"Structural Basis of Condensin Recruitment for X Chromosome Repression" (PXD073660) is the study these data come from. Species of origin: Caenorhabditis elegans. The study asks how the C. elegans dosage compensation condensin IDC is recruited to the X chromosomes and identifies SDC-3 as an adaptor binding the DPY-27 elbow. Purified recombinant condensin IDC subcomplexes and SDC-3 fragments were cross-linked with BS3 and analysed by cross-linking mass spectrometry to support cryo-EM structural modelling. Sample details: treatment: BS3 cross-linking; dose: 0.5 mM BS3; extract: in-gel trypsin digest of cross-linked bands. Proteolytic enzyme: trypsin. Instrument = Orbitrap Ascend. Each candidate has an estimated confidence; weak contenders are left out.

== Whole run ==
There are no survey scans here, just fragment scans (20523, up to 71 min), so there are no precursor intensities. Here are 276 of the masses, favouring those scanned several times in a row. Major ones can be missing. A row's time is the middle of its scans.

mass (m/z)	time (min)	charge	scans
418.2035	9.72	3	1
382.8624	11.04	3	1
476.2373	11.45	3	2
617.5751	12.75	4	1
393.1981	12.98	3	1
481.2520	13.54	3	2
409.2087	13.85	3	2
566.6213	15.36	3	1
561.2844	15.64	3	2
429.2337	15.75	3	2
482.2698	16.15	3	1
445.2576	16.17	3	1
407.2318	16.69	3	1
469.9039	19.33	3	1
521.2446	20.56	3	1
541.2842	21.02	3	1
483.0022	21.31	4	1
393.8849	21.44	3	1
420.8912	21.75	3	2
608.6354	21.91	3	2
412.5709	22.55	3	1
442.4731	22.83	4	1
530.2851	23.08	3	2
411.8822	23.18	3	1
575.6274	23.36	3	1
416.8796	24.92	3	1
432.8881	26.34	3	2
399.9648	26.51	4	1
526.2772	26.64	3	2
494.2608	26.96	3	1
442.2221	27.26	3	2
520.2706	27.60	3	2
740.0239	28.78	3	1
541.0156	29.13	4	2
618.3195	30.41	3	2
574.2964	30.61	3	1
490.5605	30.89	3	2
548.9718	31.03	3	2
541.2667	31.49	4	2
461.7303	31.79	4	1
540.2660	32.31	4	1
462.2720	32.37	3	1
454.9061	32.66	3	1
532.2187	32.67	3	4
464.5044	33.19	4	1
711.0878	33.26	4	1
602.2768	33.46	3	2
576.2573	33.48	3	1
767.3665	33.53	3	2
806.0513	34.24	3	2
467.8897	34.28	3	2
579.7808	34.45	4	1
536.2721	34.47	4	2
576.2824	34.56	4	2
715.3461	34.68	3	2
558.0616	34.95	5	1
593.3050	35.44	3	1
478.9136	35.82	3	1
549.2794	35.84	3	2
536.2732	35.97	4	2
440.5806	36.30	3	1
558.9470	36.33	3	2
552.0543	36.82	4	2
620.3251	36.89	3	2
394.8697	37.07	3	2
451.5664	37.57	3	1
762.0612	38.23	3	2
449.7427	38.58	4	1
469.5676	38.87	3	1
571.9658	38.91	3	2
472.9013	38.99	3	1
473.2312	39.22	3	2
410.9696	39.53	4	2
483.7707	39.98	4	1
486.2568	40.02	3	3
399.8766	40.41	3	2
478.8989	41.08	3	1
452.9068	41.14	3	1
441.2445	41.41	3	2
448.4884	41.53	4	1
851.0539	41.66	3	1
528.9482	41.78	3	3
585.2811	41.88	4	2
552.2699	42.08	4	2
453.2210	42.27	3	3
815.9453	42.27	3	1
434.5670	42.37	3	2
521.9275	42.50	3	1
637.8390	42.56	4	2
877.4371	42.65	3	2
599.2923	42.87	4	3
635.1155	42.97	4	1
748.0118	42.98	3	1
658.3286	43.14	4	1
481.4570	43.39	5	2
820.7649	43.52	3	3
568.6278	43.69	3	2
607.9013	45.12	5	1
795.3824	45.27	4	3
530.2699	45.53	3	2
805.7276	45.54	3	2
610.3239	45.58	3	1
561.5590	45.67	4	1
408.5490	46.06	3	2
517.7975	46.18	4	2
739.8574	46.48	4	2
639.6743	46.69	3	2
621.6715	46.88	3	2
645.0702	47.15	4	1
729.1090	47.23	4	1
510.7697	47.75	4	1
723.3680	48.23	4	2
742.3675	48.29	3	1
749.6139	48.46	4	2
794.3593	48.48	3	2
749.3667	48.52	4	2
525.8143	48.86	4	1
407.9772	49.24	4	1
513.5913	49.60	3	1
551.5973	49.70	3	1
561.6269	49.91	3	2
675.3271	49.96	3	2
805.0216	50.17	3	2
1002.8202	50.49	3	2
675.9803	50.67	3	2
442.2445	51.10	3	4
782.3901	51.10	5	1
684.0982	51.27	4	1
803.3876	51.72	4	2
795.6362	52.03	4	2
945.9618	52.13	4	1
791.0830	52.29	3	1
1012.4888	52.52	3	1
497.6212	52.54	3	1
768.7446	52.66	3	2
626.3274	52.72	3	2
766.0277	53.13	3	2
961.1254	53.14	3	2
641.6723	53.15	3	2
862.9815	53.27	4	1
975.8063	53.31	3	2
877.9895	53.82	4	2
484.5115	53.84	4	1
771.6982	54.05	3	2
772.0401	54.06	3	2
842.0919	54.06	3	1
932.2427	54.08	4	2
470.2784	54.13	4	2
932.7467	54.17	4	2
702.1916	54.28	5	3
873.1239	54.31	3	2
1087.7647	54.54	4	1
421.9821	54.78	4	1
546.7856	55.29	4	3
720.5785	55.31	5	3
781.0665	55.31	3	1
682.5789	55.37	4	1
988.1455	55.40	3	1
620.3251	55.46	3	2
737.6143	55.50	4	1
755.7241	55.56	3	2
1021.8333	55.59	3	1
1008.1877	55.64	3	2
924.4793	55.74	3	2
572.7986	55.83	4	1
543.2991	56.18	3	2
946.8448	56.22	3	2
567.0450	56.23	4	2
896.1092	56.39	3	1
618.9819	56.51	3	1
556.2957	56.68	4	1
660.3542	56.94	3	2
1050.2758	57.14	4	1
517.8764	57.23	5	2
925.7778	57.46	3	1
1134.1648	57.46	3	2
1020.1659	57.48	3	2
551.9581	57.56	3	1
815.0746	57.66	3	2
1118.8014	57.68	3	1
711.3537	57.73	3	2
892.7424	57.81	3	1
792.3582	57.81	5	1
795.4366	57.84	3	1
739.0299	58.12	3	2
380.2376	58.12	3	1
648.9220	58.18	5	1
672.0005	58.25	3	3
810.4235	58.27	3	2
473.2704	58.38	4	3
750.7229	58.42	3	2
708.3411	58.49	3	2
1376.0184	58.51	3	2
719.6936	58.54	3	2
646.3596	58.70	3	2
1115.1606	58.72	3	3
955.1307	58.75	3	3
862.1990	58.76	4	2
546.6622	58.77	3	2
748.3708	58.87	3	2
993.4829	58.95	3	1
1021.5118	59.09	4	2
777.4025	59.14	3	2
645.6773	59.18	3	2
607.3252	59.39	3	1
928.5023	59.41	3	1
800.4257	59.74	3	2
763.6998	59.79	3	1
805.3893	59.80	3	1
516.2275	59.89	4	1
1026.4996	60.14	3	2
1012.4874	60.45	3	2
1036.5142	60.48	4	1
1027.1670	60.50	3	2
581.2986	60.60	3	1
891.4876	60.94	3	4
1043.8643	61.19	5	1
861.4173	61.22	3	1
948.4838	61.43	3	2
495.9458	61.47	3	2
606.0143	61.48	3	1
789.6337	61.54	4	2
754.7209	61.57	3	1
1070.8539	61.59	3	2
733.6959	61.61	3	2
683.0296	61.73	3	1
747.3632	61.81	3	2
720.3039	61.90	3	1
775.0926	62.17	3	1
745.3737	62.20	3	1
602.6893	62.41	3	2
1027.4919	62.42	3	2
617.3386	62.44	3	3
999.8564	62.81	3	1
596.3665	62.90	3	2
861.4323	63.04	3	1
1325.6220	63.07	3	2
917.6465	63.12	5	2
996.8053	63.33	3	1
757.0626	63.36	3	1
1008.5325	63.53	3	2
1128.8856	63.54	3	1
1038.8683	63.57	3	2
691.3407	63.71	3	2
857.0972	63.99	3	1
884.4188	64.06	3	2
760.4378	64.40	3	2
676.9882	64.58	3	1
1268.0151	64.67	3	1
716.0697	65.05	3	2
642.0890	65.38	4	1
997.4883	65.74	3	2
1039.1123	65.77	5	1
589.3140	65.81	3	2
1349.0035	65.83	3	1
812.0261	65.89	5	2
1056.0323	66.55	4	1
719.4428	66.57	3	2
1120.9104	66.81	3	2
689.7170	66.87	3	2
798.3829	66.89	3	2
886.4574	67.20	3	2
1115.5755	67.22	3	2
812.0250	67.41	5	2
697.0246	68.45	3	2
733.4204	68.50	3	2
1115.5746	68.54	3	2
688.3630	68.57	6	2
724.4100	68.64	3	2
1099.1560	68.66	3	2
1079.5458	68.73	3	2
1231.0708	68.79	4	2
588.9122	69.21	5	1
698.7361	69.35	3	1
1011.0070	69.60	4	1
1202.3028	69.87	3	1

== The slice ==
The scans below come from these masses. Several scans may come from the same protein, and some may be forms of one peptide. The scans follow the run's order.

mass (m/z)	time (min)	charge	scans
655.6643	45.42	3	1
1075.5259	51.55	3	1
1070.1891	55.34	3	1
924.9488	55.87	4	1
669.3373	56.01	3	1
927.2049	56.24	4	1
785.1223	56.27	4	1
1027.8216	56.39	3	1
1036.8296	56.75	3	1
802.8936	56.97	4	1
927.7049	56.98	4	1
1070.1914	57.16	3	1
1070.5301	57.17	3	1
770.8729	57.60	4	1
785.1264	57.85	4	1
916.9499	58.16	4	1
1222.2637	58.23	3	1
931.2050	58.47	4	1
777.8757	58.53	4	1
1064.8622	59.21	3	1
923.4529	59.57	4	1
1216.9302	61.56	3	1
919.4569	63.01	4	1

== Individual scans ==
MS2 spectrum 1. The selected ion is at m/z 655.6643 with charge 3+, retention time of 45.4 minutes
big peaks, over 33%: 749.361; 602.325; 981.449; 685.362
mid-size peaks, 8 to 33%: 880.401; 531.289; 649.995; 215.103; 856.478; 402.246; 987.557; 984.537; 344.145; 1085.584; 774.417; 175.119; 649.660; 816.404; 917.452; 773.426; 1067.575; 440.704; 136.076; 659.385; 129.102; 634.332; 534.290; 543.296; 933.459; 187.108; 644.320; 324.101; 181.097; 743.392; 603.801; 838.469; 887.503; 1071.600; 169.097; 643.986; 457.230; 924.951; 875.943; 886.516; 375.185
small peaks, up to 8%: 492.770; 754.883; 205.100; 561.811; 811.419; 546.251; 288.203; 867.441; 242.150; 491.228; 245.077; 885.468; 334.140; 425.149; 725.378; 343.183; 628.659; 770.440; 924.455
Fragment assignments:
175.119	y1
187.108	a2
215.103	b2
242.150	int(LQ)
245.077	int(DE)
288.203	y2
343.183	y6-CH4SO 2+
344.145	b3
375.185	y6 2+
402.246	y3
440.704	y7 2+
457.230	b4
491.228	y8 2+
492.770	b9 2+
531.289	y4
534.290	b10-H2O 2+
543.296	b10 2+
546.251	y9-H2O 2+
602.325	y5
634.332	precursor-CH4SO 3+
649.660	precursor-H2O 3+
649.995	precursor-NH3 3+
685.362	y6-CH4SO
725.378	b7-H2O
743.392	b7
749.361	y6
754.883	y13 2+
811.419	y14 2+
816.404	y7-CH4SO
838.469	b8-H2O
856.478	b8
875.943	y15 2+
880.401	y7
917.452	y8-CH4SO
924.455	y16-H2O 2+
924.951	y16-NH3 2+
933.459	y16 2+
981.449	y8
984.537	b9
1067.575	b10-H2O
1085.584	b10
ID: VDELKGTLQTMM(ox)AENIR
Certainty: 99%
Source protein: Chromosome condensation protein dpy-27 (dpy-27, P48996)

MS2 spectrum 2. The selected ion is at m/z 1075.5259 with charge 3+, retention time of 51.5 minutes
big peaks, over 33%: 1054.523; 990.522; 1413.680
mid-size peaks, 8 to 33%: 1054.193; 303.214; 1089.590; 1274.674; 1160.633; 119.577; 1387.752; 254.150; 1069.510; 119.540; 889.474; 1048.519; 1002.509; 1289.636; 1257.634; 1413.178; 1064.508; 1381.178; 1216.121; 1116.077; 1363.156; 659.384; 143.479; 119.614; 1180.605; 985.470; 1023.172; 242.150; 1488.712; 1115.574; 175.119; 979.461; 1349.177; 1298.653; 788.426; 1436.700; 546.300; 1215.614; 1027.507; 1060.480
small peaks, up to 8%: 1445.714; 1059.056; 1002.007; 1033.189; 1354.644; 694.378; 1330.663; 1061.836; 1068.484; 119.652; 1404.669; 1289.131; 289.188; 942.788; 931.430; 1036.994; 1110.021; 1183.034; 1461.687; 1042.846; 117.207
Fragment assignments:
254.150	b3-H2O
303.214	y2
546.300	y4
659.384	y5
694.378	y12 2+
788.426	y6
889.474	y7
990.522	y8
1002.007	y17 2+
1054.193	precursor-CH4SO 3+
1054.523	precursor-CH4SO 3+ isotope
1068.484	b19 2+
1069.510	precursor-H2O 3+
1089.590	y9
1115.574	y19 2+
1116.077	y19 2+ isotope
1160.633	y10
1215.614	y21 2+
1216.121	y21 2+ isotope
1257.634	y11-NH3
1274.674	y11
1289.131	y22 2+
1289.636	y22 2+ isotope
1381.178	y24-CH4SO 2+
1387.752	y12
1404.669	y24-NH3 2+
1413.178	y24 2+
1413.680	y24 2+ isotope
1461.687	b26 2+
ID: GTLQTM(ox)M(ox)AENIRDNTELNAVTTELQDRK
Certainty: 99%
Source protein: Chromosome condensation protein dpy-27 (dpy-27, P48996)

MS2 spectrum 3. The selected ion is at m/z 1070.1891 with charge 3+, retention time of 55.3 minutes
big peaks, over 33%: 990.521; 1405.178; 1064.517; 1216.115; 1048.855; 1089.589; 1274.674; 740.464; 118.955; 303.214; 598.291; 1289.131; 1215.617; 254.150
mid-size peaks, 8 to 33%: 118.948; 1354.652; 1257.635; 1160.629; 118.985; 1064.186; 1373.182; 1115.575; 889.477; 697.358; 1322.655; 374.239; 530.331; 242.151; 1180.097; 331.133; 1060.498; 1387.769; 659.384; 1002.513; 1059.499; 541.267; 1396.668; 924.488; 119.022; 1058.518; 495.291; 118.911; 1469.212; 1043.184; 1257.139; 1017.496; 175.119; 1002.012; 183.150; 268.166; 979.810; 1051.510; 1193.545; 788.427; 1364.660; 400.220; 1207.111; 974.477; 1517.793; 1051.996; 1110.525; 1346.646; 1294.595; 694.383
Relative to scan 2, the neutral mass is about 16.01 Da lighter. Recurring here: that scan's y9, y10, y11, y12 2+, y17 2+, y19 2+, y21 2+ and y22 2+. Moved by the same mass, divided by the ion's charge: that scan's b19 2+ to 1060.498, y24 2+ to 1405.178.
Fragment assignments:
242.151	int(LQ)
254.150	b3-H2O
303.214	y2
400.220	b4
659.384	y5
694.383	y12 2+
788.427	y6
889.477	y7
979.810	y25 3+
990.521	y8
1002.012	y17 2+
1002.513	y17 2+ isotope
1017.496	y26 3+
1048.855	precursor-CH4SO 3+
1060.498	b19 2+
1064.186	precursor-H2O 3+
1064.517	precursor-NH3 3+
1089.589	y9
1115.575	y19 2+
1160.629	y10
1180.097	y20 2+
1207.111	y21-NH3 2+
1215.617	y21 2+
1216.115	y21 2+ isotope
1257.139	y22-CH4SO 2+
1257.635	y11-NH3
1274.674	y11
1289.131	y22 2+
1322.655	y23-CH4SO 2+
1354.652	y23 2+
1373.182	y24-CH4SO 2+
1396.668	y24-NH3 2+
1405.178	y24 2+
1469.212	y25 2+
ID: GTLQTMM(ox)AENIRDNTELNAVTTELQDRK
Certainty: 95%
Source protein: Chromosome condensation protein dpy-27 (dpy-27, P48996)

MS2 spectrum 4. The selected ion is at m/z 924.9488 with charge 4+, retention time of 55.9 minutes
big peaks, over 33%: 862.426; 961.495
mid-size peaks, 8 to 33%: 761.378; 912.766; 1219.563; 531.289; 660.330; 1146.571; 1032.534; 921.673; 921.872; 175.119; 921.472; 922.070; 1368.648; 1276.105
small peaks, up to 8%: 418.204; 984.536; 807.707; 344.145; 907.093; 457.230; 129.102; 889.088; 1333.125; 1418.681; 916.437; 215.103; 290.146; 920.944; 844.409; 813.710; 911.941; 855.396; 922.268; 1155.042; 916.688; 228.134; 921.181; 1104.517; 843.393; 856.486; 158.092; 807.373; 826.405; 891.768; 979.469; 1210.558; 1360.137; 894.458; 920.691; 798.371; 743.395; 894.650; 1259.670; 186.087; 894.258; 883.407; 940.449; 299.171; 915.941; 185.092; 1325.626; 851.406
Compared with scan 1, the neutral mass is about 1731.80 Da heavier. Shared peaks include that scan's b2, b3, b4, b7, b9 and y1.
Fragment assignments:
158.092	y1-NH3
175.119	y1
186.087	int(NA)
215.103	b2
228.134	int(NI)
290.146	y2
299.171	int(LNA)
344.145	b3
418.204	y3
457.230	b4
531.289	y4
660.330	y5
743.395	b7
761.378	y6
798.371	b14 2+
844.409	y7-H2O
851.406	y15-NH3 2+
855.396	b15 2+
862.426	y7
889.088	b23 3+
912.766	b24 3+
920.691	precursor-NH3 4+
920.944	precursor-NH3 4+ isotope
961.495	y8
979.469	b26 3+
984.536	b9
1032.534	y9
1104.517	b19 2+
1146.571	y10
1155.042	b20 2+
1210.558	b21-H2O 2+
1219.563	b21 2+
1259.670	y11
1276.105	b22 2+
1333.125	b23 2+
1360.137	b24-NH3 2+
1368.648	b24 2+
ID: VDELKGTLQTM(diox)M(ox)AENIRDNTELNAVTTELQDR
Certainty: 85%
Source protein: Chromosome condensation protein dpy-27 (dpy-27, P48996)

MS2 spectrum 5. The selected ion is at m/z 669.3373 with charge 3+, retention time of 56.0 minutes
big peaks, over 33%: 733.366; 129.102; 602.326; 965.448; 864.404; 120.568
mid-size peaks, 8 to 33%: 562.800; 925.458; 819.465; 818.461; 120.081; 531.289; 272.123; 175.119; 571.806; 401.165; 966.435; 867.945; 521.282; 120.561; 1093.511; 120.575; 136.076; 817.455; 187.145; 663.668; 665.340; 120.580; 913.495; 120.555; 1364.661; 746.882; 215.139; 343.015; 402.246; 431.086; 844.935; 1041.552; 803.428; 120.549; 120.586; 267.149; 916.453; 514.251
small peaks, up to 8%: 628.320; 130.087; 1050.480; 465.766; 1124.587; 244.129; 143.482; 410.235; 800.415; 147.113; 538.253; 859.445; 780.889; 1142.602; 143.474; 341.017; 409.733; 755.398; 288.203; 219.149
Relative to scan 1, this peptide measures about 41.02 Da heavier. Recurring here: scan 1's y1, y2, y3, y4 and y5.
Fragment assignments:
129.102	a1
175.119	y1
187.145	int(TL-CO)
215.139	int(TL)
244.129	a2
272.123	b2
288.203	y2
401.165	b3
402.246	y3
514.251	b4
521.282	b9 2+
531.289	y4
538.253	y9-H2O 2+
562.800	b10-H2O 2+
571.806	b10 2+
602.326	y5
628.320	b11-H2O 2+
663.668	precursor-NH3 3+
733.366	y6
746.882	y13 2+
800.415	b7
803.428	y14 2+
864.404	y7
867.945	y15 2+
913.495	b8
916.453	b16 2+
925.458	y16 2+
965.448	y8
1041.552	b9
1093.511	y9
1124.587	b10-H2O
1142.602	b10
1364.661	y12
ID: (cam)-VDELKGTLQTMMAENIR
Certainty: 70%
Could also be: VD(cam)ELKGTLQTMMAENIR [10%]
Source protein: Chromosome condensation protein dpy-27 (dpy-27, P48996), if the peptide is right

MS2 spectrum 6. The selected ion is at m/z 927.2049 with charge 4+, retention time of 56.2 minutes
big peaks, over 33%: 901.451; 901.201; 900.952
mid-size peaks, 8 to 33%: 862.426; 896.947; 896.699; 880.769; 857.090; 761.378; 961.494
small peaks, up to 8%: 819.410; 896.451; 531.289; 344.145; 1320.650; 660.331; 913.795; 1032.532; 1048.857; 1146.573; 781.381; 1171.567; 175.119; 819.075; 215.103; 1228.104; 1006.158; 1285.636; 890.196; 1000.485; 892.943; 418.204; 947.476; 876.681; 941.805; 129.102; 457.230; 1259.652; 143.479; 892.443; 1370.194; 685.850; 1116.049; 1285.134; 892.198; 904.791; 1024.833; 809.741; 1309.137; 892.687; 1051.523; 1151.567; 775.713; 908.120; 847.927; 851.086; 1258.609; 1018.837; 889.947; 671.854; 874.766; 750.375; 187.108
Fragment assignments: none made
ID: no reliable match

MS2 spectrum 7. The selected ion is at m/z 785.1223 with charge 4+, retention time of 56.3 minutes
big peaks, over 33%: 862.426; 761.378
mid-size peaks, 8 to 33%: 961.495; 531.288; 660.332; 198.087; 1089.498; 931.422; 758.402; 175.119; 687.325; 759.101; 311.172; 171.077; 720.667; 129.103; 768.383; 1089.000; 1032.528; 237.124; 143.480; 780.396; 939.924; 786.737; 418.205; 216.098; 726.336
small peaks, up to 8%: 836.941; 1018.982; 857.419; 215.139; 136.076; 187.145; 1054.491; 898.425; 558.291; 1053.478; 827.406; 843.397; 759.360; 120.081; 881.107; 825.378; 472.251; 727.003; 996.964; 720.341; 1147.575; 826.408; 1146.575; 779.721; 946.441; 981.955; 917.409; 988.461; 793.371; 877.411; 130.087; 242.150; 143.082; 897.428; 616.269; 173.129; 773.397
Fragment assignments:
175.119	y1
187.145	int(TL-CO)
198.087	b2-H2O
215.139	int(TL)
216.098	b2
242.150	int(LQ)
311.172	b3-H2O
418.205	y3
531.288	y4
558.291	b5
660.332	y5
761.378	y6
843.397	b8-CH4SO
862.426	y7
939.924	b16 2+
961.495	y8
1032.528	y9
1053.478	b18 2+
1089.000	b19 2+
1089.498	b19 2+ isotope
1146.575	y10
1147.575	y10 isotope
ID: (cam)-GTLQTM(ox)MAENIRDNTELNAVTTELQDR
Certainty: 25%
Could also be: (cam)-GTLQTMM(ox)AENIRDNTELNAVTTELQDR [10%]
Source protein: Chromosome condensation protein dpy-27 (dpy-27, P48996), if the peptide is right

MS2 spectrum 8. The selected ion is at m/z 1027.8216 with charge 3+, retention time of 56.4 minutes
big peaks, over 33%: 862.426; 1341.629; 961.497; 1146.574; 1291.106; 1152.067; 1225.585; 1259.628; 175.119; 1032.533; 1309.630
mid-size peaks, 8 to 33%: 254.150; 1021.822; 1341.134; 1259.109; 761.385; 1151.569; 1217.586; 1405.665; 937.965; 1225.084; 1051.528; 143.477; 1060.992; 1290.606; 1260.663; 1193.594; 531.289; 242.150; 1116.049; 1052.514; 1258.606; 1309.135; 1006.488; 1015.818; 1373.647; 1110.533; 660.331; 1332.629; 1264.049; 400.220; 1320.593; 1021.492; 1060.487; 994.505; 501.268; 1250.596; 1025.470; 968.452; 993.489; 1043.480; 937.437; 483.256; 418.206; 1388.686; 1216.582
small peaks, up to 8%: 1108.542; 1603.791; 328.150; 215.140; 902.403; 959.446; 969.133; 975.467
Fragment assignments: none made
ID: no peptide assigned

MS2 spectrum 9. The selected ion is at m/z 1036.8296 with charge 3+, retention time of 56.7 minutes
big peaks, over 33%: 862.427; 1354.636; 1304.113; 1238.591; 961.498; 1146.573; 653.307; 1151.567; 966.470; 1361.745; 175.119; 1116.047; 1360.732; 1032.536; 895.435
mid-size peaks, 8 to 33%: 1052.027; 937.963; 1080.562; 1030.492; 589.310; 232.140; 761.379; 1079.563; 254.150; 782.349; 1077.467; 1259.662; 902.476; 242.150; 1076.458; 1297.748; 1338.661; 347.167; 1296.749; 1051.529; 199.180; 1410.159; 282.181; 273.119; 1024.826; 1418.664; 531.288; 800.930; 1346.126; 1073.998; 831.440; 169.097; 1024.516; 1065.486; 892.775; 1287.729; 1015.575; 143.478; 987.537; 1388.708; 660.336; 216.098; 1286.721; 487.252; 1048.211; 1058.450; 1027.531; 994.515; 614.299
Fragment assignments:
169.097	b2-H2O
175.119	y1
273.119	y2-NH3
282.181	b3-H2O
531.288	y4
660.336	y5
761.379	y6
862.427	y7
937.963	y16 2+
961.498	y8
994.515	y17 2+
1032.536	y9
1051.529	y18 2+
1052.027	y18 2+ isotope
1116.047	y19 2+
1146.573	y10
1151.567	y20 2+
1259.662	y11
1388.708	y12
ID: (me2)-GTLQTM(ox)MAENIRDNTELNAVTTELQDR
Certainty: 45%
Could also be: (me2)-GTLQTMM(ox)AENIRDNTELNAVTTELQDR [45%]
Source protein: Chromosome condensation protein dpy-27 (dpy-27, P48996)

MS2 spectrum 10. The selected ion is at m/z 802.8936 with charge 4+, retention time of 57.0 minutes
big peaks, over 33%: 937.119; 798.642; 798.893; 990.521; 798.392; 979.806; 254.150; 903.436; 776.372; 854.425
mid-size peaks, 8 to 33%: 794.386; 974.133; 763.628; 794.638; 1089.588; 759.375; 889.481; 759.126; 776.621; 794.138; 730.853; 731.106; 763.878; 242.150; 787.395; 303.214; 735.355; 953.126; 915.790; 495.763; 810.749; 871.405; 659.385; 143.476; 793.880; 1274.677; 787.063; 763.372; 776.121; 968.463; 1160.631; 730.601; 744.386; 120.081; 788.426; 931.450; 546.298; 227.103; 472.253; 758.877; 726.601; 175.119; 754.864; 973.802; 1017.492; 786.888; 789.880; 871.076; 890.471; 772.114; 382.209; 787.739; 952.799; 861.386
The same neutral mass as scan 3, in a different charge state, but 2 min later. Recurring here: that scan's y6, y7, y8, y9, y10, y11, y25 3+ and y26 3+.
Fragment assignments:
242.150	int(LQ)
254.150	b3-H2O
303.214	y2
382.209	b4-H2O
495.763	y8 2+
546.298	y4
659.385	y5
763.372	y26 4+
763.628	y26 4+ isotope
763.878	y26 4+ 2nd isotope
787.063	y20 3+
787.395	y20 3+ isotope
788.426	y6
798.392	precursor-H2O 4+
798.642	precursor-NH3 4+
798.893	precursor-NH3 4+ isotope
810.749	y21 3+
889.481	y7
903.436	y23 3+
937.119	y24 3+
979.806	y25 3+
990.521	y8
1017.492	y26 3+
1089.588	y9
1160.631	y10
1274.677	y11
ID: GTLQTMM(ox)AENIRDNTELNAVTTELQDRK
Certainty: 55%
Could also be: GTLQTM(ox)MAENIRDNTELNAVTTELQDRK [45%]
Source protein: Chromosome condensation protein dpy-27 (dpy-27, P48996)

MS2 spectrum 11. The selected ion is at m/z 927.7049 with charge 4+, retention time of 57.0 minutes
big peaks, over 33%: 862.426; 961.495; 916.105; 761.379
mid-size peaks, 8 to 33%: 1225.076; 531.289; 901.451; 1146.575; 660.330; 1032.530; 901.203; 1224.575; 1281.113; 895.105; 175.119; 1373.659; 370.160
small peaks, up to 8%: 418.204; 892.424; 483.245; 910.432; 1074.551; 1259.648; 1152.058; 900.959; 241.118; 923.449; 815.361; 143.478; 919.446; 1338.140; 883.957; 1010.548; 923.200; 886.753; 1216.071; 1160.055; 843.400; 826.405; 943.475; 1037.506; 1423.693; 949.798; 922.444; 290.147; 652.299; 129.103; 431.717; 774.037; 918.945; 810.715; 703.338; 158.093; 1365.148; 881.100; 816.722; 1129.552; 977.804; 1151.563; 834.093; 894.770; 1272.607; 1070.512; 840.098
Fragment assignments:
158.093	y1-NH3
175.119	y1
290.147	y2
418.204	y3
431.717	y7 2+
531.289	y4
660.330	y5
761.379	y6
774.037	b20 3+
862.426	y7
923.200	precursor-H2O 4+
923.449	precursor-NH3 4+
961.495	y8
1032.530	y9
1129.552	y10-NH3
1146.575	y10
1151.563	y20 2+
1152.058	y20 2+ isotope
1216.071	b21-H2O 2+
1225.076	b21 2+
1272.607	b22-H2O 2+
1365.148	b24-H2O 2+
1423.693	b25 2+
ID: VDELK(carb)GTLQTMM(ox)AENIRDNTELNAVTTELQDR
Certainty: 15%
Could also be: (carb)-VDELKGTLQTM(ox)MAENIRDNTELNAVTTELQDR [10%]; (carb)-VDELKGTLQTMM(ox)AENIRDNTELNAVTTELQDR [5%]
Source protein: Chromosome condensation protein dpy-27 (dpy-27, P48996), if the peptide is right

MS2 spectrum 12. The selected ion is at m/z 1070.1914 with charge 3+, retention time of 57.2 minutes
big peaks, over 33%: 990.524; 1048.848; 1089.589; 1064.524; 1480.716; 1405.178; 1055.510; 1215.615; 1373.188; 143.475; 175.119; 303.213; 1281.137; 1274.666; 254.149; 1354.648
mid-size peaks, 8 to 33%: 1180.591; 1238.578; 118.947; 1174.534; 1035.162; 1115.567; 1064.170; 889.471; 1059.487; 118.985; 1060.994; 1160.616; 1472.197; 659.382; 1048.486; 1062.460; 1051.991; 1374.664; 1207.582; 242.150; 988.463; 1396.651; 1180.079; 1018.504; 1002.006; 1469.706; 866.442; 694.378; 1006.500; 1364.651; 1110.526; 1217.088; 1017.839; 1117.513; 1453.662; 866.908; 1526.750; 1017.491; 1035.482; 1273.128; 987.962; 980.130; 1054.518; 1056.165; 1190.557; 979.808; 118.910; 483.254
The same precursor as scan 3, but 2 min later. A modification may sit on another residue here, which would move the fragments between the two sites. Recurring here: scan 3's y17 2+, y19 2+, y20 2+, y21 2+, y23 2+, y24 2+, y25 3+ and y26 3+.
Fragment assignments:
242.150	int(LQ)
254.149	b3-H2O
303.213	y2
483.254	b5-H2O
659.382	y5
694.378	y12 2+
866.442	y15 2+
889.471	y7
979.808	y25 3+
990.524	y8
1002.006	y17 2+
1017.491	y26 3+
1048.848	precursor-CH4SO 3+
1051.991	b19-NH3 2+
1064.170	precursor-H2O 3+
1064.524	precursor-NH3 3+
1089.589	y9
1115.567	y19 2+
1160.616	y10
1180.079	y20 2+
1180.591	y20 2+ isotope
1215.615	y21 2+
1274.666	y11
1281.137	y22 2+
1354.648	y23 2+
1396.651	y24-NH3 2+
1405.178	y24 2+
1453.662	b26 2+
ID: GTLQTM(ox)MAENIRDNTELNAVTTELQDRK
Certainty: 90%
Could also be: GTLQTMM(ox)AENIRDNTELNAVTTELQDRK [5%]
Source protein: Chromosome condensation protein dpy-27 (dpy-27, P48996)

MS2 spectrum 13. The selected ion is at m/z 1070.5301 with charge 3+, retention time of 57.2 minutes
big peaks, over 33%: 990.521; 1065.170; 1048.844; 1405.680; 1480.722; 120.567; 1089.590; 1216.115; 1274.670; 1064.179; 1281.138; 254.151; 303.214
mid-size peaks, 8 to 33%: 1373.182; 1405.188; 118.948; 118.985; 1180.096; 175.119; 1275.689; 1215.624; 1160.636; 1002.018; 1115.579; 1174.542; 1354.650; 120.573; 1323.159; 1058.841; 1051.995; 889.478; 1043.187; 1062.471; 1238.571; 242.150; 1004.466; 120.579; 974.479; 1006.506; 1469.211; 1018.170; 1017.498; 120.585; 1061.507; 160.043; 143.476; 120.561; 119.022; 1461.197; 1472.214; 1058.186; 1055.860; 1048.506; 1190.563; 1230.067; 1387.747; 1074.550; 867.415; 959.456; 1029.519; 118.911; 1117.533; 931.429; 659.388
Fragment assignments:
254.151	b3-H2O
303.214	y2
659.388	y5
889.478	y7
959.456	b17-NH3 2+
990.521	y8
1002.018	y17 2+
1017.498	y26 3+
1051.995	b19-NH3 2+
1064.179	precursor-H2O 3+
1089.590	y9
1115.579	y19 2+
1160.636	y10
1180.096	y20 2+
1215.624	y21 2+
1216.115	y21 2+ isotope
1274.670	y11
1281.138	y22 2+
1354.650	y23 2+
1373.182	y24-CH4SO 2+
1387.747	y12
1405.188	y24 2+
1405.680	y24 2+ isotope
1469.211	y25 2+
ID: GTLQTM(ox)MAENIRDNTELNAVTTELQDRK selected as M+1
Certainty: 95%
Source protein: Chromosome condensation protein dpy-27 (dpy-27, P48996)

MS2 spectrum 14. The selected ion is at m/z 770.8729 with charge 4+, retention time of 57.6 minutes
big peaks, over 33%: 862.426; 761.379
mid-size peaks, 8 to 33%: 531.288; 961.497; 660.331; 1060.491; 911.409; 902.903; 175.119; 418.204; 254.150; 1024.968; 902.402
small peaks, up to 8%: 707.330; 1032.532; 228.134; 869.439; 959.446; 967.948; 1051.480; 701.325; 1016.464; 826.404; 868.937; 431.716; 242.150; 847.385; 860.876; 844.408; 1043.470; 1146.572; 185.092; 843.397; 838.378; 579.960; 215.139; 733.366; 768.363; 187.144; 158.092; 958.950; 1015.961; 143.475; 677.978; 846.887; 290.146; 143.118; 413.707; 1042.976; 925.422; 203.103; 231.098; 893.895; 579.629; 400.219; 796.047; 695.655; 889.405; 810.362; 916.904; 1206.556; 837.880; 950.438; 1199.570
Compared with scan 3, the neutral mass is about 128.08 Da lighter. The peaks in common include scan 3's b4 and b19 2+. Shifted by that mass: that scan's y5 to 531.288 (y4 here), y6 to 660.331 (y5 here), y7 to 761.379 (y6 here), y8 to 862.426 (y7 here), y9 to 961.497 (y8 here).
Fragment assignments:
158.092	y1-NH3
175.119	y1
185.092	int(TT-H2O)
187.144	int(TL-CO)
203.103	int(TT)
215.139	int(TL)
228.134	int(NI)
231.098	int(TE)
242.150	int(LQ)
254.150	b3-H2O
290.146	y2
400.219	b4
418.204	y3
431.716	y7 2+
531.288	y4
660.331	y5
761.379	y6
837.880	b15-H2O 2+
838.378	b15-NH3 2+
844.408	y7-H2O
846.887	b15 2+
847.385	b15 2+ isotope
862.426	y7
902.402	b16-H2O 2+
902.903	b16-NH3 2+
911.409	b16 2+
958.950	b17-H2O 2+
959.446	b17-NH3 2+
961.497	y8
967.948	b17 2+
1015.961	b18-H2O 2+
1016.464	b18-NH3 2+
1024.968	b18 2+
1032.532	y9
1051.480	b19-H2O 2+
1060.491	b19 2+
1146.572	y10
1206.556	b11
ID: GTLQTM(ox)MAENIRDNTELNAVTTELQDR
Certainty: 50%
Could also be: GTLQTMM(ox)AENIRDNTELNAVTTELQDR [45%]
Source protein: Chromosome condensation protein dpy-27 (dpy-27, P48996)

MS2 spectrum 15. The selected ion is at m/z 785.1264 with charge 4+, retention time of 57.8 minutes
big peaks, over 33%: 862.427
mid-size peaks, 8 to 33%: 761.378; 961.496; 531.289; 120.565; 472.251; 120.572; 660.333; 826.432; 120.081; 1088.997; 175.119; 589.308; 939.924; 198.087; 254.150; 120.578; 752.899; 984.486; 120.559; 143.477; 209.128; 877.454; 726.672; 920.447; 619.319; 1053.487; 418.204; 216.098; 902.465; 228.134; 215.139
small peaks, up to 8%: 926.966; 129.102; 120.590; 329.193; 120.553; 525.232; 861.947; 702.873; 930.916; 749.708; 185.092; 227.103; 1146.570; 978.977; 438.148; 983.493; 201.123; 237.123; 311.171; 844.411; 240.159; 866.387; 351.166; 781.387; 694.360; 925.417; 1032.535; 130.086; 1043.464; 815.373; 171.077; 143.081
Fragment assignments:
175.119	y1
198.087	b2-H2O
201.123	int(VT)
215.139	int(TL)
216.098	b2
228.134	int(NI)
311.171	b3-H2O
418.204	y3
472.251	y8-H2O 2+
531.289	y4
660.333	y5
761.378	y6
844.411	y7-H2O
862.427	y7
866.387	b15-H2O 2+
930.916	b16-H2O 2+
939.924	b16 2+
961.496	y8
1032.535	y9
1053.487	b18 2+
1088.997	b19 2+
1146.570	y10
ID: (cam)-GTLQTMM(ox)AENIRDNTELNAVTTELQDR
Certainty: 20%
Could also be: (cam)-GTLQTM(ox)MAENIRDNTELNAVTTELQDR [15%]
Source protein: Chromosome condensation protein dpy-27 (dpy-27, P48996), if the peptide is right

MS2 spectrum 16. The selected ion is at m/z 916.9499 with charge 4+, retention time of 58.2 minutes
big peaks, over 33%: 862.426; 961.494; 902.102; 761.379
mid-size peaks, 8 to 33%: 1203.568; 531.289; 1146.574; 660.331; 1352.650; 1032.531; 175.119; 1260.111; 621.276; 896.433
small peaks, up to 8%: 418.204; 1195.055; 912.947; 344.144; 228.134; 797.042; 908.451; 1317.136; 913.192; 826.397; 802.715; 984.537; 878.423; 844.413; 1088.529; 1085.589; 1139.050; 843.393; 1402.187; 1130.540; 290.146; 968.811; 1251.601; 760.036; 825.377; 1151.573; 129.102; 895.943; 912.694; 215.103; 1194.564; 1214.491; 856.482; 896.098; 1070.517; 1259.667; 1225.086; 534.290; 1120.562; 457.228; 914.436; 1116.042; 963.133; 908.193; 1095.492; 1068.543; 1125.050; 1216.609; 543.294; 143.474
Compared with scan 4, this peptide measures about 32.00 Da lighter. The peaks in common include that scan's y4, y5, y6, y7, y8, y9, y10 and y11. Moved by the same mass, divided by the ion's charge: that scan's b19 2+ to 1088.529, b20 2+ to 1139.050, b21 2+ to 1203.568, b22 2+ to 1260.111, b23 2+ to 1317.136.
Fragment assignments:
175.119	y1
215.103	b2
228.134	int(NI)
290.146	y2
344.144	b3
418.204	y3
457.228	b4
531.289	y4
534.290	b10-H2O 2+
543.294	b10 2+
660.331	y5
761.379	y6
802.715	b21 3+
844.413	y7-H2O
856.482	b8
862.426	y7
878.423	b23 3+
895.943	b16 2+
902.102	b24 3+
912.694	precursor-NH3 4+
912.947	precursor-NH3 4+ isotope
913.192	precursor-NH3 4+ 2nd isotope
961.494	y8
968.811	b26 3+
984.537	b9
1032.531	y9
1085.589	b10
1088.529	b19 2+
1116.042	y19 2+
1130.540	b20-NH3 2+
1139.050	b20 2+
1146.574	y10
1151.573	y20 2+
1194.564	b21-H2O 2+
1195.055	b21-NH3 2+
1203.568	b21 2+
1225.086	y21 2+
1251.601	b22-NH3 2+
1259.667	y11
1260.111	b22 2+
1317.136	b23 2+
1352.650	b24 2+
1402.187	b25 2+
ID: VDELKGTLQTMM(ox)AENIRDNTELNAVTTELQDR
Certainty: 95%
Source protein: Chromosome condensation protein dpy-27 (dpy-27, P48996)

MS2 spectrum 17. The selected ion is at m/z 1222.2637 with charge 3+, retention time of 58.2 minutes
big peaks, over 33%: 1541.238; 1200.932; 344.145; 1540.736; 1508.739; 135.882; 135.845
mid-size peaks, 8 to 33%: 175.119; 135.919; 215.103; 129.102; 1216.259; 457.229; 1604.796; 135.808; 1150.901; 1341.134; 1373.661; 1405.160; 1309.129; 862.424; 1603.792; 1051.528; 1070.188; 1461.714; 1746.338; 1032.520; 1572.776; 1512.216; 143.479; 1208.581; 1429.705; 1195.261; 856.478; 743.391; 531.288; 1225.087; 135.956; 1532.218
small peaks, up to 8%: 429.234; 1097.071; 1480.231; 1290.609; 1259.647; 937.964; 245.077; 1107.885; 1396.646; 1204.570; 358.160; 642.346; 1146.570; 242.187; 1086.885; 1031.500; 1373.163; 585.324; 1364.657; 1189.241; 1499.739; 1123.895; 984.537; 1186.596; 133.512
The same neutral mass as scan 16, at another charge and at about the same time. The peaks in common include that scan's b4, b8, b9, y1, y4, y7, y10 and y21 2+.
Fragment assignments:
175.119	y1
215.103	b2
242.187	int(LK)
245.077	int(DE)
344.145	b3
358.160	int(DEL)
429.234	a4
457.229	b4
531.288	y4
585.324	b5
642.346	b6
743.391	b7
856.478	b8
862.424	y7
937.964	y16 2+
984.537	b9
1031.500	b18 2+
1051.528	y18 2+
1107.885	y29 3+
1146.570	y10
1150.901	y30 3+
1189.241	y31 3+
1200.932	precursor-CH4SO 3+
1216.259	precursor-H2O 3+
1225.087	y21 2+
1290.609	y22 2+
1309.129	y23-CH4SO 2+
1341.134	y23 2+
1373.163	y24-CH4SO 2+
1373.661	y24-CH4SO 2+ isotope
1396.646	y24-NH3 2+
1405.160	y24 2+
1480.231	y26-CH4SO 2+
1499.739	b14-CH4SO
1508.739	y27-CH4SO 2+
1512.216	y26 2+
1532.218	y27-NH3 2+
1540.736	y27 2+
1541.238	y27 2+ isotope
1572.776	y28-CH4SO 2+
1603.792	y14
1604.796	y28 2+
ID: VDELKGTLQTMM(ox)AENIRDNTELNAVTTELQDR
Certainty: 90%
Could also be: VDELKGTLQTM(ox)MAENIRDNTELNAVTTELQDR [10%]
Source protein: Chromosome condensation protein dpy-27 (dpy-27, P48996)

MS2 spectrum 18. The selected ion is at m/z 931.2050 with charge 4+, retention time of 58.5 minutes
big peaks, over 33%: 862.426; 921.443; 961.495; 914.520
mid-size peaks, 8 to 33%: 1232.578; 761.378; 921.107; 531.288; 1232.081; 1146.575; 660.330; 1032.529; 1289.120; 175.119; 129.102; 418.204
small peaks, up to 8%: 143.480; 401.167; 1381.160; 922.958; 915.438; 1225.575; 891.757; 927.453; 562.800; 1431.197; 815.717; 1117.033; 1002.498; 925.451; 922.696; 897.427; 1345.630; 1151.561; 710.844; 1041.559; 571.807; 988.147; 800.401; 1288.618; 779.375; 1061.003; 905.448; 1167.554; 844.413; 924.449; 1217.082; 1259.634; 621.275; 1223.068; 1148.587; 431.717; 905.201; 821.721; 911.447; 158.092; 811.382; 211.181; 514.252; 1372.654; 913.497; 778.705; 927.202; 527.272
Fragment assignments:
158.092	y1-NH3
175.119	y1
401.167	b3
418.204	y3
431.717	y7 2+
514.252	b4
531.288	y4
562.800	b10-H2O 2+
571.807	b10 2+
660.330	y5
710.844	b12 2+
761.378	y6
778.705	b20 3+
821.721	b21 3+
844.413	y7-H2O
862.426	y7
897.427	b23 3+
913.497	b8
915.438	b16-H2O 2+
921.107	b24 3+
921.443	b24 3+ isotope
924.449	b16 2+
961.495	y8
1002.498	b17 2+
1032.529	y9
1041.559	b9
1117.033	b19 2+
1146.575	y10
1151.561	y20 2+
1167.554	b20 2+
1217.082	y21 2+
1223.068	b21-H2O 2+
1232.081	b21 2+
1232.578	b21 2+ isotope
1288.618	b22 2+
1289.120	b22 2+ isotope
1345.630	b23 2+
1372.654	b24-NH3 2+
1381.160	b24 2+
ID: VD(cam)ELKGTLQTM(ox)MAENIRDNTELNAVTTELQDR
Certainty: 25%
Could also be: VDE(cam)LKGTLQTM(ox)MAENIRDNTELNAVTTELQDR [25%]; (cam)-VDELKGTLQTM(ox)MAENIRDNTELNAVTTELQDR [15%]; (cam)-VDELKGTLQTMM(ox)AENIRDNTELNAVTTELQDR [5%]
Source protein: Chromosome condensation protein dpy-27 (dpy-27, P48996), if the peptide is right

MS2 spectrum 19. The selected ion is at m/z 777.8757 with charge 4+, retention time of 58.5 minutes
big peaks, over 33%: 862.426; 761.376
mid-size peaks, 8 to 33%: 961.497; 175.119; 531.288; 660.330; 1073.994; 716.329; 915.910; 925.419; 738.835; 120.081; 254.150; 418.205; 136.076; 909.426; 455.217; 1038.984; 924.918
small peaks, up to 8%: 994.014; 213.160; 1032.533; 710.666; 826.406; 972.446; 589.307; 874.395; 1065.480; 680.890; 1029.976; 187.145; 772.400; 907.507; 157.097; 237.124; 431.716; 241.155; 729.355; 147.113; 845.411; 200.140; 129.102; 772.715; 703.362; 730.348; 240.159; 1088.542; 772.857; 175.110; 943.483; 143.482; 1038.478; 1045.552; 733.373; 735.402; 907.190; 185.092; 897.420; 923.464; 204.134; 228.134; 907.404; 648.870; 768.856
Fragment assignments:
175.119	y1
200.140	int(NI-CO)
228.134	int(NI)
418.205	y3
431.716	y7 2+
531.288	y4
660.330	y5
761.376	y6
862.426	y7
925.419	b16 2+
943.483	y8-H2O
961.497	y8
1029.976	b18-H2O 2+
1032.533	y9
1038.984	b18 2+
ID: (me2)-GTLQTM(ox)MAENIRDNTELNAVTTELQDR
Certainty: 20%
Could also be: (me2)-GTLQTMM(ox)AENIRDNTELNAVTTELQDR [20%]
Source protein: Chromosome condensation protein dpy-27 (dpy-27, P48996), if the peptide is right

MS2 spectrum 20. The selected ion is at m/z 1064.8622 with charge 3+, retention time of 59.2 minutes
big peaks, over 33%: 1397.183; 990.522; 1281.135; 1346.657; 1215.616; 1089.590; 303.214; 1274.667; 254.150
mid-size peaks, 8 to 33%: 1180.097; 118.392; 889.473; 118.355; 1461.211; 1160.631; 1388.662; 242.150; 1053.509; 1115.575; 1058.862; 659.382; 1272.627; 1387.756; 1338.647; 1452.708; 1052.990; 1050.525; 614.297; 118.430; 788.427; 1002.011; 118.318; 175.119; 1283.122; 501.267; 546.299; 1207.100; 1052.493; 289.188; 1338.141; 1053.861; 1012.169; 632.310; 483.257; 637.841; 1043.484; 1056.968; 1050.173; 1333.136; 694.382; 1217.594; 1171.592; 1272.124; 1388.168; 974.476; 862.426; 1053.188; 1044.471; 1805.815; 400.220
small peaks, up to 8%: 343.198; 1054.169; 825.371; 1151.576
Against scan 3, the neutral mass is about 15.98 Da lighter. The peaks in common include that scan's y9, y10, y11, y12 2+, y17 2+, y19 2+, y20 2+ and y21 2+. Shifted by that mass, divided by the ion's charge: scan 3's b19 2+ to 1052.493, y22 2+ to 1281.135, y24 2+ to 1397.183, y25 2+ to 1461.211, y25 3+ to 974.476.
Fragment assignments:
242.150	int(LQ)
254.150	b3-H2O
303.214	y2
343.198	int(TLQ)
400.220	b4
483.257	b5-H2O
501.267	b5
546.299	y4
614.297	b6-H2O
632.310	b6
637.841	y11 2+
659.382	y5
694.382	y12 2+
788.427	y6
889.473	y7
974.476	y25 3+
990.522	y8
1002.011	y17 2+
1012.169	y26 3+
1043.484	b19-H2O 2+
1052.493	b19 2+
1052.990	b19 2+ isotope
1058.862	precursor-H2O 3+
1089.590	y9
1115.575	y19 2+
1160.631	y10
1171.592	y20-NH3 2+
1180.097	y20 2+
1207.100	y21-NH3 2+
1215.616	y21 2+
1272.124	y22-H2O 2+
1272.627	y22-NH3 2+
1274.667	y11
1281.135	y22 2+
1338.141	y23-NH3 2+
1338.647	y23-NH3 2+ isotope
1346.657	b12
1387.756	y12
1388.168	b25 2+
1388.662	y24-NH3 2+
1397.183	y24 2+
1452.708	y25-NH3 2+
1461.211	y25 2+
1805.815	b16
ID: GTLQTMMAENIRDNTELNAVTTELQDRK
Certainty: 99%
Source protein: Chromosome condensation protein dpy-27 (dpy-27, P48996)

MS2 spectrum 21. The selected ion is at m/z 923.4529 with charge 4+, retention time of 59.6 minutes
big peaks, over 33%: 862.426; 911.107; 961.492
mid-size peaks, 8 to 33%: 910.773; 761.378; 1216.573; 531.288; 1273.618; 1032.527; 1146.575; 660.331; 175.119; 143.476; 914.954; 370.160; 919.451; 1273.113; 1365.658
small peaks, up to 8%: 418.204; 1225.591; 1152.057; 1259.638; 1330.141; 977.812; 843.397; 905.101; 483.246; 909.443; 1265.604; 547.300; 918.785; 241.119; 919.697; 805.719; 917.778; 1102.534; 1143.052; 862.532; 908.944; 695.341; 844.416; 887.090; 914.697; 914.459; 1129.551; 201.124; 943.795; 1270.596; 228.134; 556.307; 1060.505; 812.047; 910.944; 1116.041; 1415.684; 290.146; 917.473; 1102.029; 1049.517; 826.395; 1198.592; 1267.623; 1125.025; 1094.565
Fragment assignments:
175.119	y1
201.124	int(VT)
228.134	int(NI)
241.119	b2
290.146	y2
370.160	b3
418.204	y3
483.246	b4
531.288	y4
547.300	b10-H2O 2+
556.307	b10 2+
660.331	y5
695.341	b12 2+
761.378	y6
843.397	b15-H2O 2+
844.416	y7-H2O
862.426	y7
887.090	b23 3+
908.944	b16 2+
909.443	b16 2+ isotope
910.773	b24 3+
911.107	b24 3+ isotope
943.795	b25 3+
961.492	y8
1032.527	y9
1094.565	b10-NH3
1116.041	y19 2+
1129.551	y10-NH3
1143.052	b20-H2O 2+
1146.575	y10
1152.057	b20 2+
1216.573	b21 2+
1273.113	b22 2+
1273.618	b22 2+ isotope
1330.141	b23 2+
1365.658	b24 2+
ID: (+26)-VDELKGTLQTMM(ox)AENIRDNTELNAVTTELQDR
Certainty: 45%
Could also be: (+26)-VDELKGTLQTM(ox)MAENIRDNTELNAVTTELQDR [35%]
Source protein: Chromosome condensation protein dpy-27 (dpy-27, P48996), if the peptide is right

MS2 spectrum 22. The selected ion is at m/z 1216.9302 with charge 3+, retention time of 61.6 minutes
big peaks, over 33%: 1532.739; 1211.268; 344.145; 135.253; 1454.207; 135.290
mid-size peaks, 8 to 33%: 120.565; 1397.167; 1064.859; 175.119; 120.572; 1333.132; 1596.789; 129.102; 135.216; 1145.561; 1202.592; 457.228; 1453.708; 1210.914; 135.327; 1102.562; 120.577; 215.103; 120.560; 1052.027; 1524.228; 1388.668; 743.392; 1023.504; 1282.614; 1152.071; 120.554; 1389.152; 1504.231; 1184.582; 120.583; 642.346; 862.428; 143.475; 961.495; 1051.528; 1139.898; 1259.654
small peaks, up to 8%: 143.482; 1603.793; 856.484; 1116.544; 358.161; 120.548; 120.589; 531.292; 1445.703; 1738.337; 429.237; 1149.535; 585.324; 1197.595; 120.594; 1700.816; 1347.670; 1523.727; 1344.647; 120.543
Compared with scan 17, this peptide measures about 16.00 Da lighter. The peaks in common include that scan's b6, b7, b8, y1, y4, y7, y14 and y18 2+. Shifted by that mass, divided by the ion's charge: that scan's b18 2+ to 1023.504, y22 2+ to 1282.614, y23 2+ to 1333.132, y24 2+ to 1397.167, y26 2+ to 1504.231.
Fragment assignments:
175.119	y1
215.103	b2
344.145	b3
358.161	int(DEL)
429.237	a4
457.228	b4
531.292	y4
585.324	b5
642.346	b6
743.392	b7
856.484	b8
862.428	y7
961.495	y8
1023.504	b18 2+
1051.528	y18 2+
1052.027	y18 2+ isotope
1145.561	y30 3+
1210.914	precursor-H2O 3+
1211.268	precursor-NH3 3+
1259.654	y11
1282.614	y22 2+
1333.132	y23 2+
1344.647	b24 2+
1347.670	b12
1388.668	y24-NH3 2+
1397.167	y24 2+
1453.708	y25 2+
1454.207	y25 2+ isotope
1504.231	y26 2+
1523.727	y27-H2O 2+
1524.228	y27-NH3 2+
1532.739	y27 2+
1596.789	y28 2+
1603.793	y14
1700.816	y15-H2O
ID: VDELKGTLQTMMAENIRDNTELNAVTTELQDR
Certainty: 99%
Source protein: Chromosome condensation protein dpy-27 (dpy-27, P48996)

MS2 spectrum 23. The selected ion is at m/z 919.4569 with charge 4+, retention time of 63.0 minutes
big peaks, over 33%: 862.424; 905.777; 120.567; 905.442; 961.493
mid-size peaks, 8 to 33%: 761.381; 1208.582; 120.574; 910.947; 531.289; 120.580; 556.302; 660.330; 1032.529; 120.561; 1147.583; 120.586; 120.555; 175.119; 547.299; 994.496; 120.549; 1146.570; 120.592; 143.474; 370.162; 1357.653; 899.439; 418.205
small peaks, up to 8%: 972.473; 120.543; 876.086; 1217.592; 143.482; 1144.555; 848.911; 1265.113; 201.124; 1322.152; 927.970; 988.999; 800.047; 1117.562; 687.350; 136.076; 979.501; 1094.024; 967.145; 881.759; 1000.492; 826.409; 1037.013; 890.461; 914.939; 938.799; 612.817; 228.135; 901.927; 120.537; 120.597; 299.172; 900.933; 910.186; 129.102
Fragment assignments:
175.119	y1
201.124	int(VT)
228.135	int(NI)
299.172	int(LNA)
370.162	b3
418.205	y3
531.289	y4
547.299	b10-H2O 2+
556.302	b10 2+
612.817	b11-H2O 2+
660.330	y5
687.350	b12 2+
761.381	y6
862.424	y7
881.759	b23 3+
900.933	b16 2+
905.442	b24 3+
905.777	b24 3+ isotope
914.939	precursor-H2O 4+
961.493	y8
994.496	y17 2+
1032.529	y9
1146.570	y10
1208.582	b21 2+
1265.113	b22 2+
1322.152	b23 2+
1357.653	b24 2+
ID: (+26)-VDELKGTLQTMMAENIRDNTELNAVTTELQDR
Certainty: 30%
Source protein: Chromosome condensation protein dpy-27 (dpy-27, P48996), if the peptide is right

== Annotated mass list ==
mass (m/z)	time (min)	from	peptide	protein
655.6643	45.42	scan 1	VDELKGTLQTMM(ox)AENIR	dpy-27
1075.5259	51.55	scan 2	GTLQTM(ox)M(ox)AENIRDNTELNAVTTELQDRK	dpy-27
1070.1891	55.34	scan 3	GTLQTMM(ox)AENIRDNTELNAVTTELQDRK	dpy-27
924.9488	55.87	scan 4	VDELKGTLQTM(diox)M(ox)AENIRDNTELNAVTTELQDR	dpy-27
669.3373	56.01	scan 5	(cam)-VDELKGTLQTMMAENIR (uncertain)	dpy-27, if the peptide is right
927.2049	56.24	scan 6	unknown	-
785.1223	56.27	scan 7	(cam)-GTLQTM(ox)MAENIRDNTELNAVTTELQDR (only a guess)	dpy-27, if the peptide is right
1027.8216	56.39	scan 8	unknown	-
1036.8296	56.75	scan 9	(me2)-GTLQTM(ox)MAENIRDNTELNAVTTELQDR (site uncertain)	dpy-27
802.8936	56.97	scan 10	GTLQTMM(ox)AENIRDNTELNAVTTELQDRK (site uncertain)	dpy-27
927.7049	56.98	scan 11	VDELK(carb)GTLQTMM(ox)AENIRDNTELNAVTTELQDR (only a guess)	dpy-27, if the peptide is right
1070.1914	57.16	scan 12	GTLQTM(ox)MAENIRDNTELNAVTTELQDRK (site uncertain)	dpy-27
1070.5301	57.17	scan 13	GTLQTM(ox)MAENIRDNTELNAVTTELQDRK selected as M+1	dpy-27
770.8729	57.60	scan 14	GTLQTM(ox)MAENIRDNTELNAVTTELQDR (site uncertain)	dpy-27
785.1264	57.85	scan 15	(cam)-GTLQTMM(ox)AENIRDNTELNAVTTELQDR (only a guess)	dpy-27, if the peptide is right
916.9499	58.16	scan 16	VDELKGTLQTMM(ox)AENIRDNTELNAVTTELQDR	dpy-27
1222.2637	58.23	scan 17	VDELKGTLQTMM(ox)AENIRDNTELNAVTTELQDR (site uncertain)	dpy-27
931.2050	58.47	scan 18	VD(cam)ELKGTLQTM(ox)MAENIRDNTELNAVTTELQDR (only a guess)	dpy-27, if the peptide is right
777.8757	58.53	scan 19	(me2)-GTLQTM(ox)MAENIRDNTELNAVTTELQDR (only a guess)	dpy-27, if the peptide is right
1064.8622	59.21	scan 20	GTLQTMMAENIRDNTELNAVTTELQDRK	dpy-27
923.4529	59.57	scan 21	(+26)-VDELKGTLQTMM(ox)AENIRDNTELNAVTTELQDR (only a guess)	dpy-27, if the peptide is right
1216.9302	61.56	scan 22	VDELKGTLQTMMAENIRDNTELNAVTTELQDR	dpy-27
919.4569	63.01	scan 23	(+26)-VDELKGTLQTMMAENIRDNTELNAVTTELQDR (only a guess)	dpy-27, if the peptide is right

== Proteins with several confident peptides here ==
- Scans 1, 2, 3, 4, 9, 10, 12, 13, 14, 16, 17, 20 and 22: 4 peptides of Chromosome condensation protein dpy-27 (dpy-27, P48996). These scans cover residues 529-561 of its 1469 residues. Scans 5, 7, 11, 15, 18, 19, 21 and 23 may belong here too.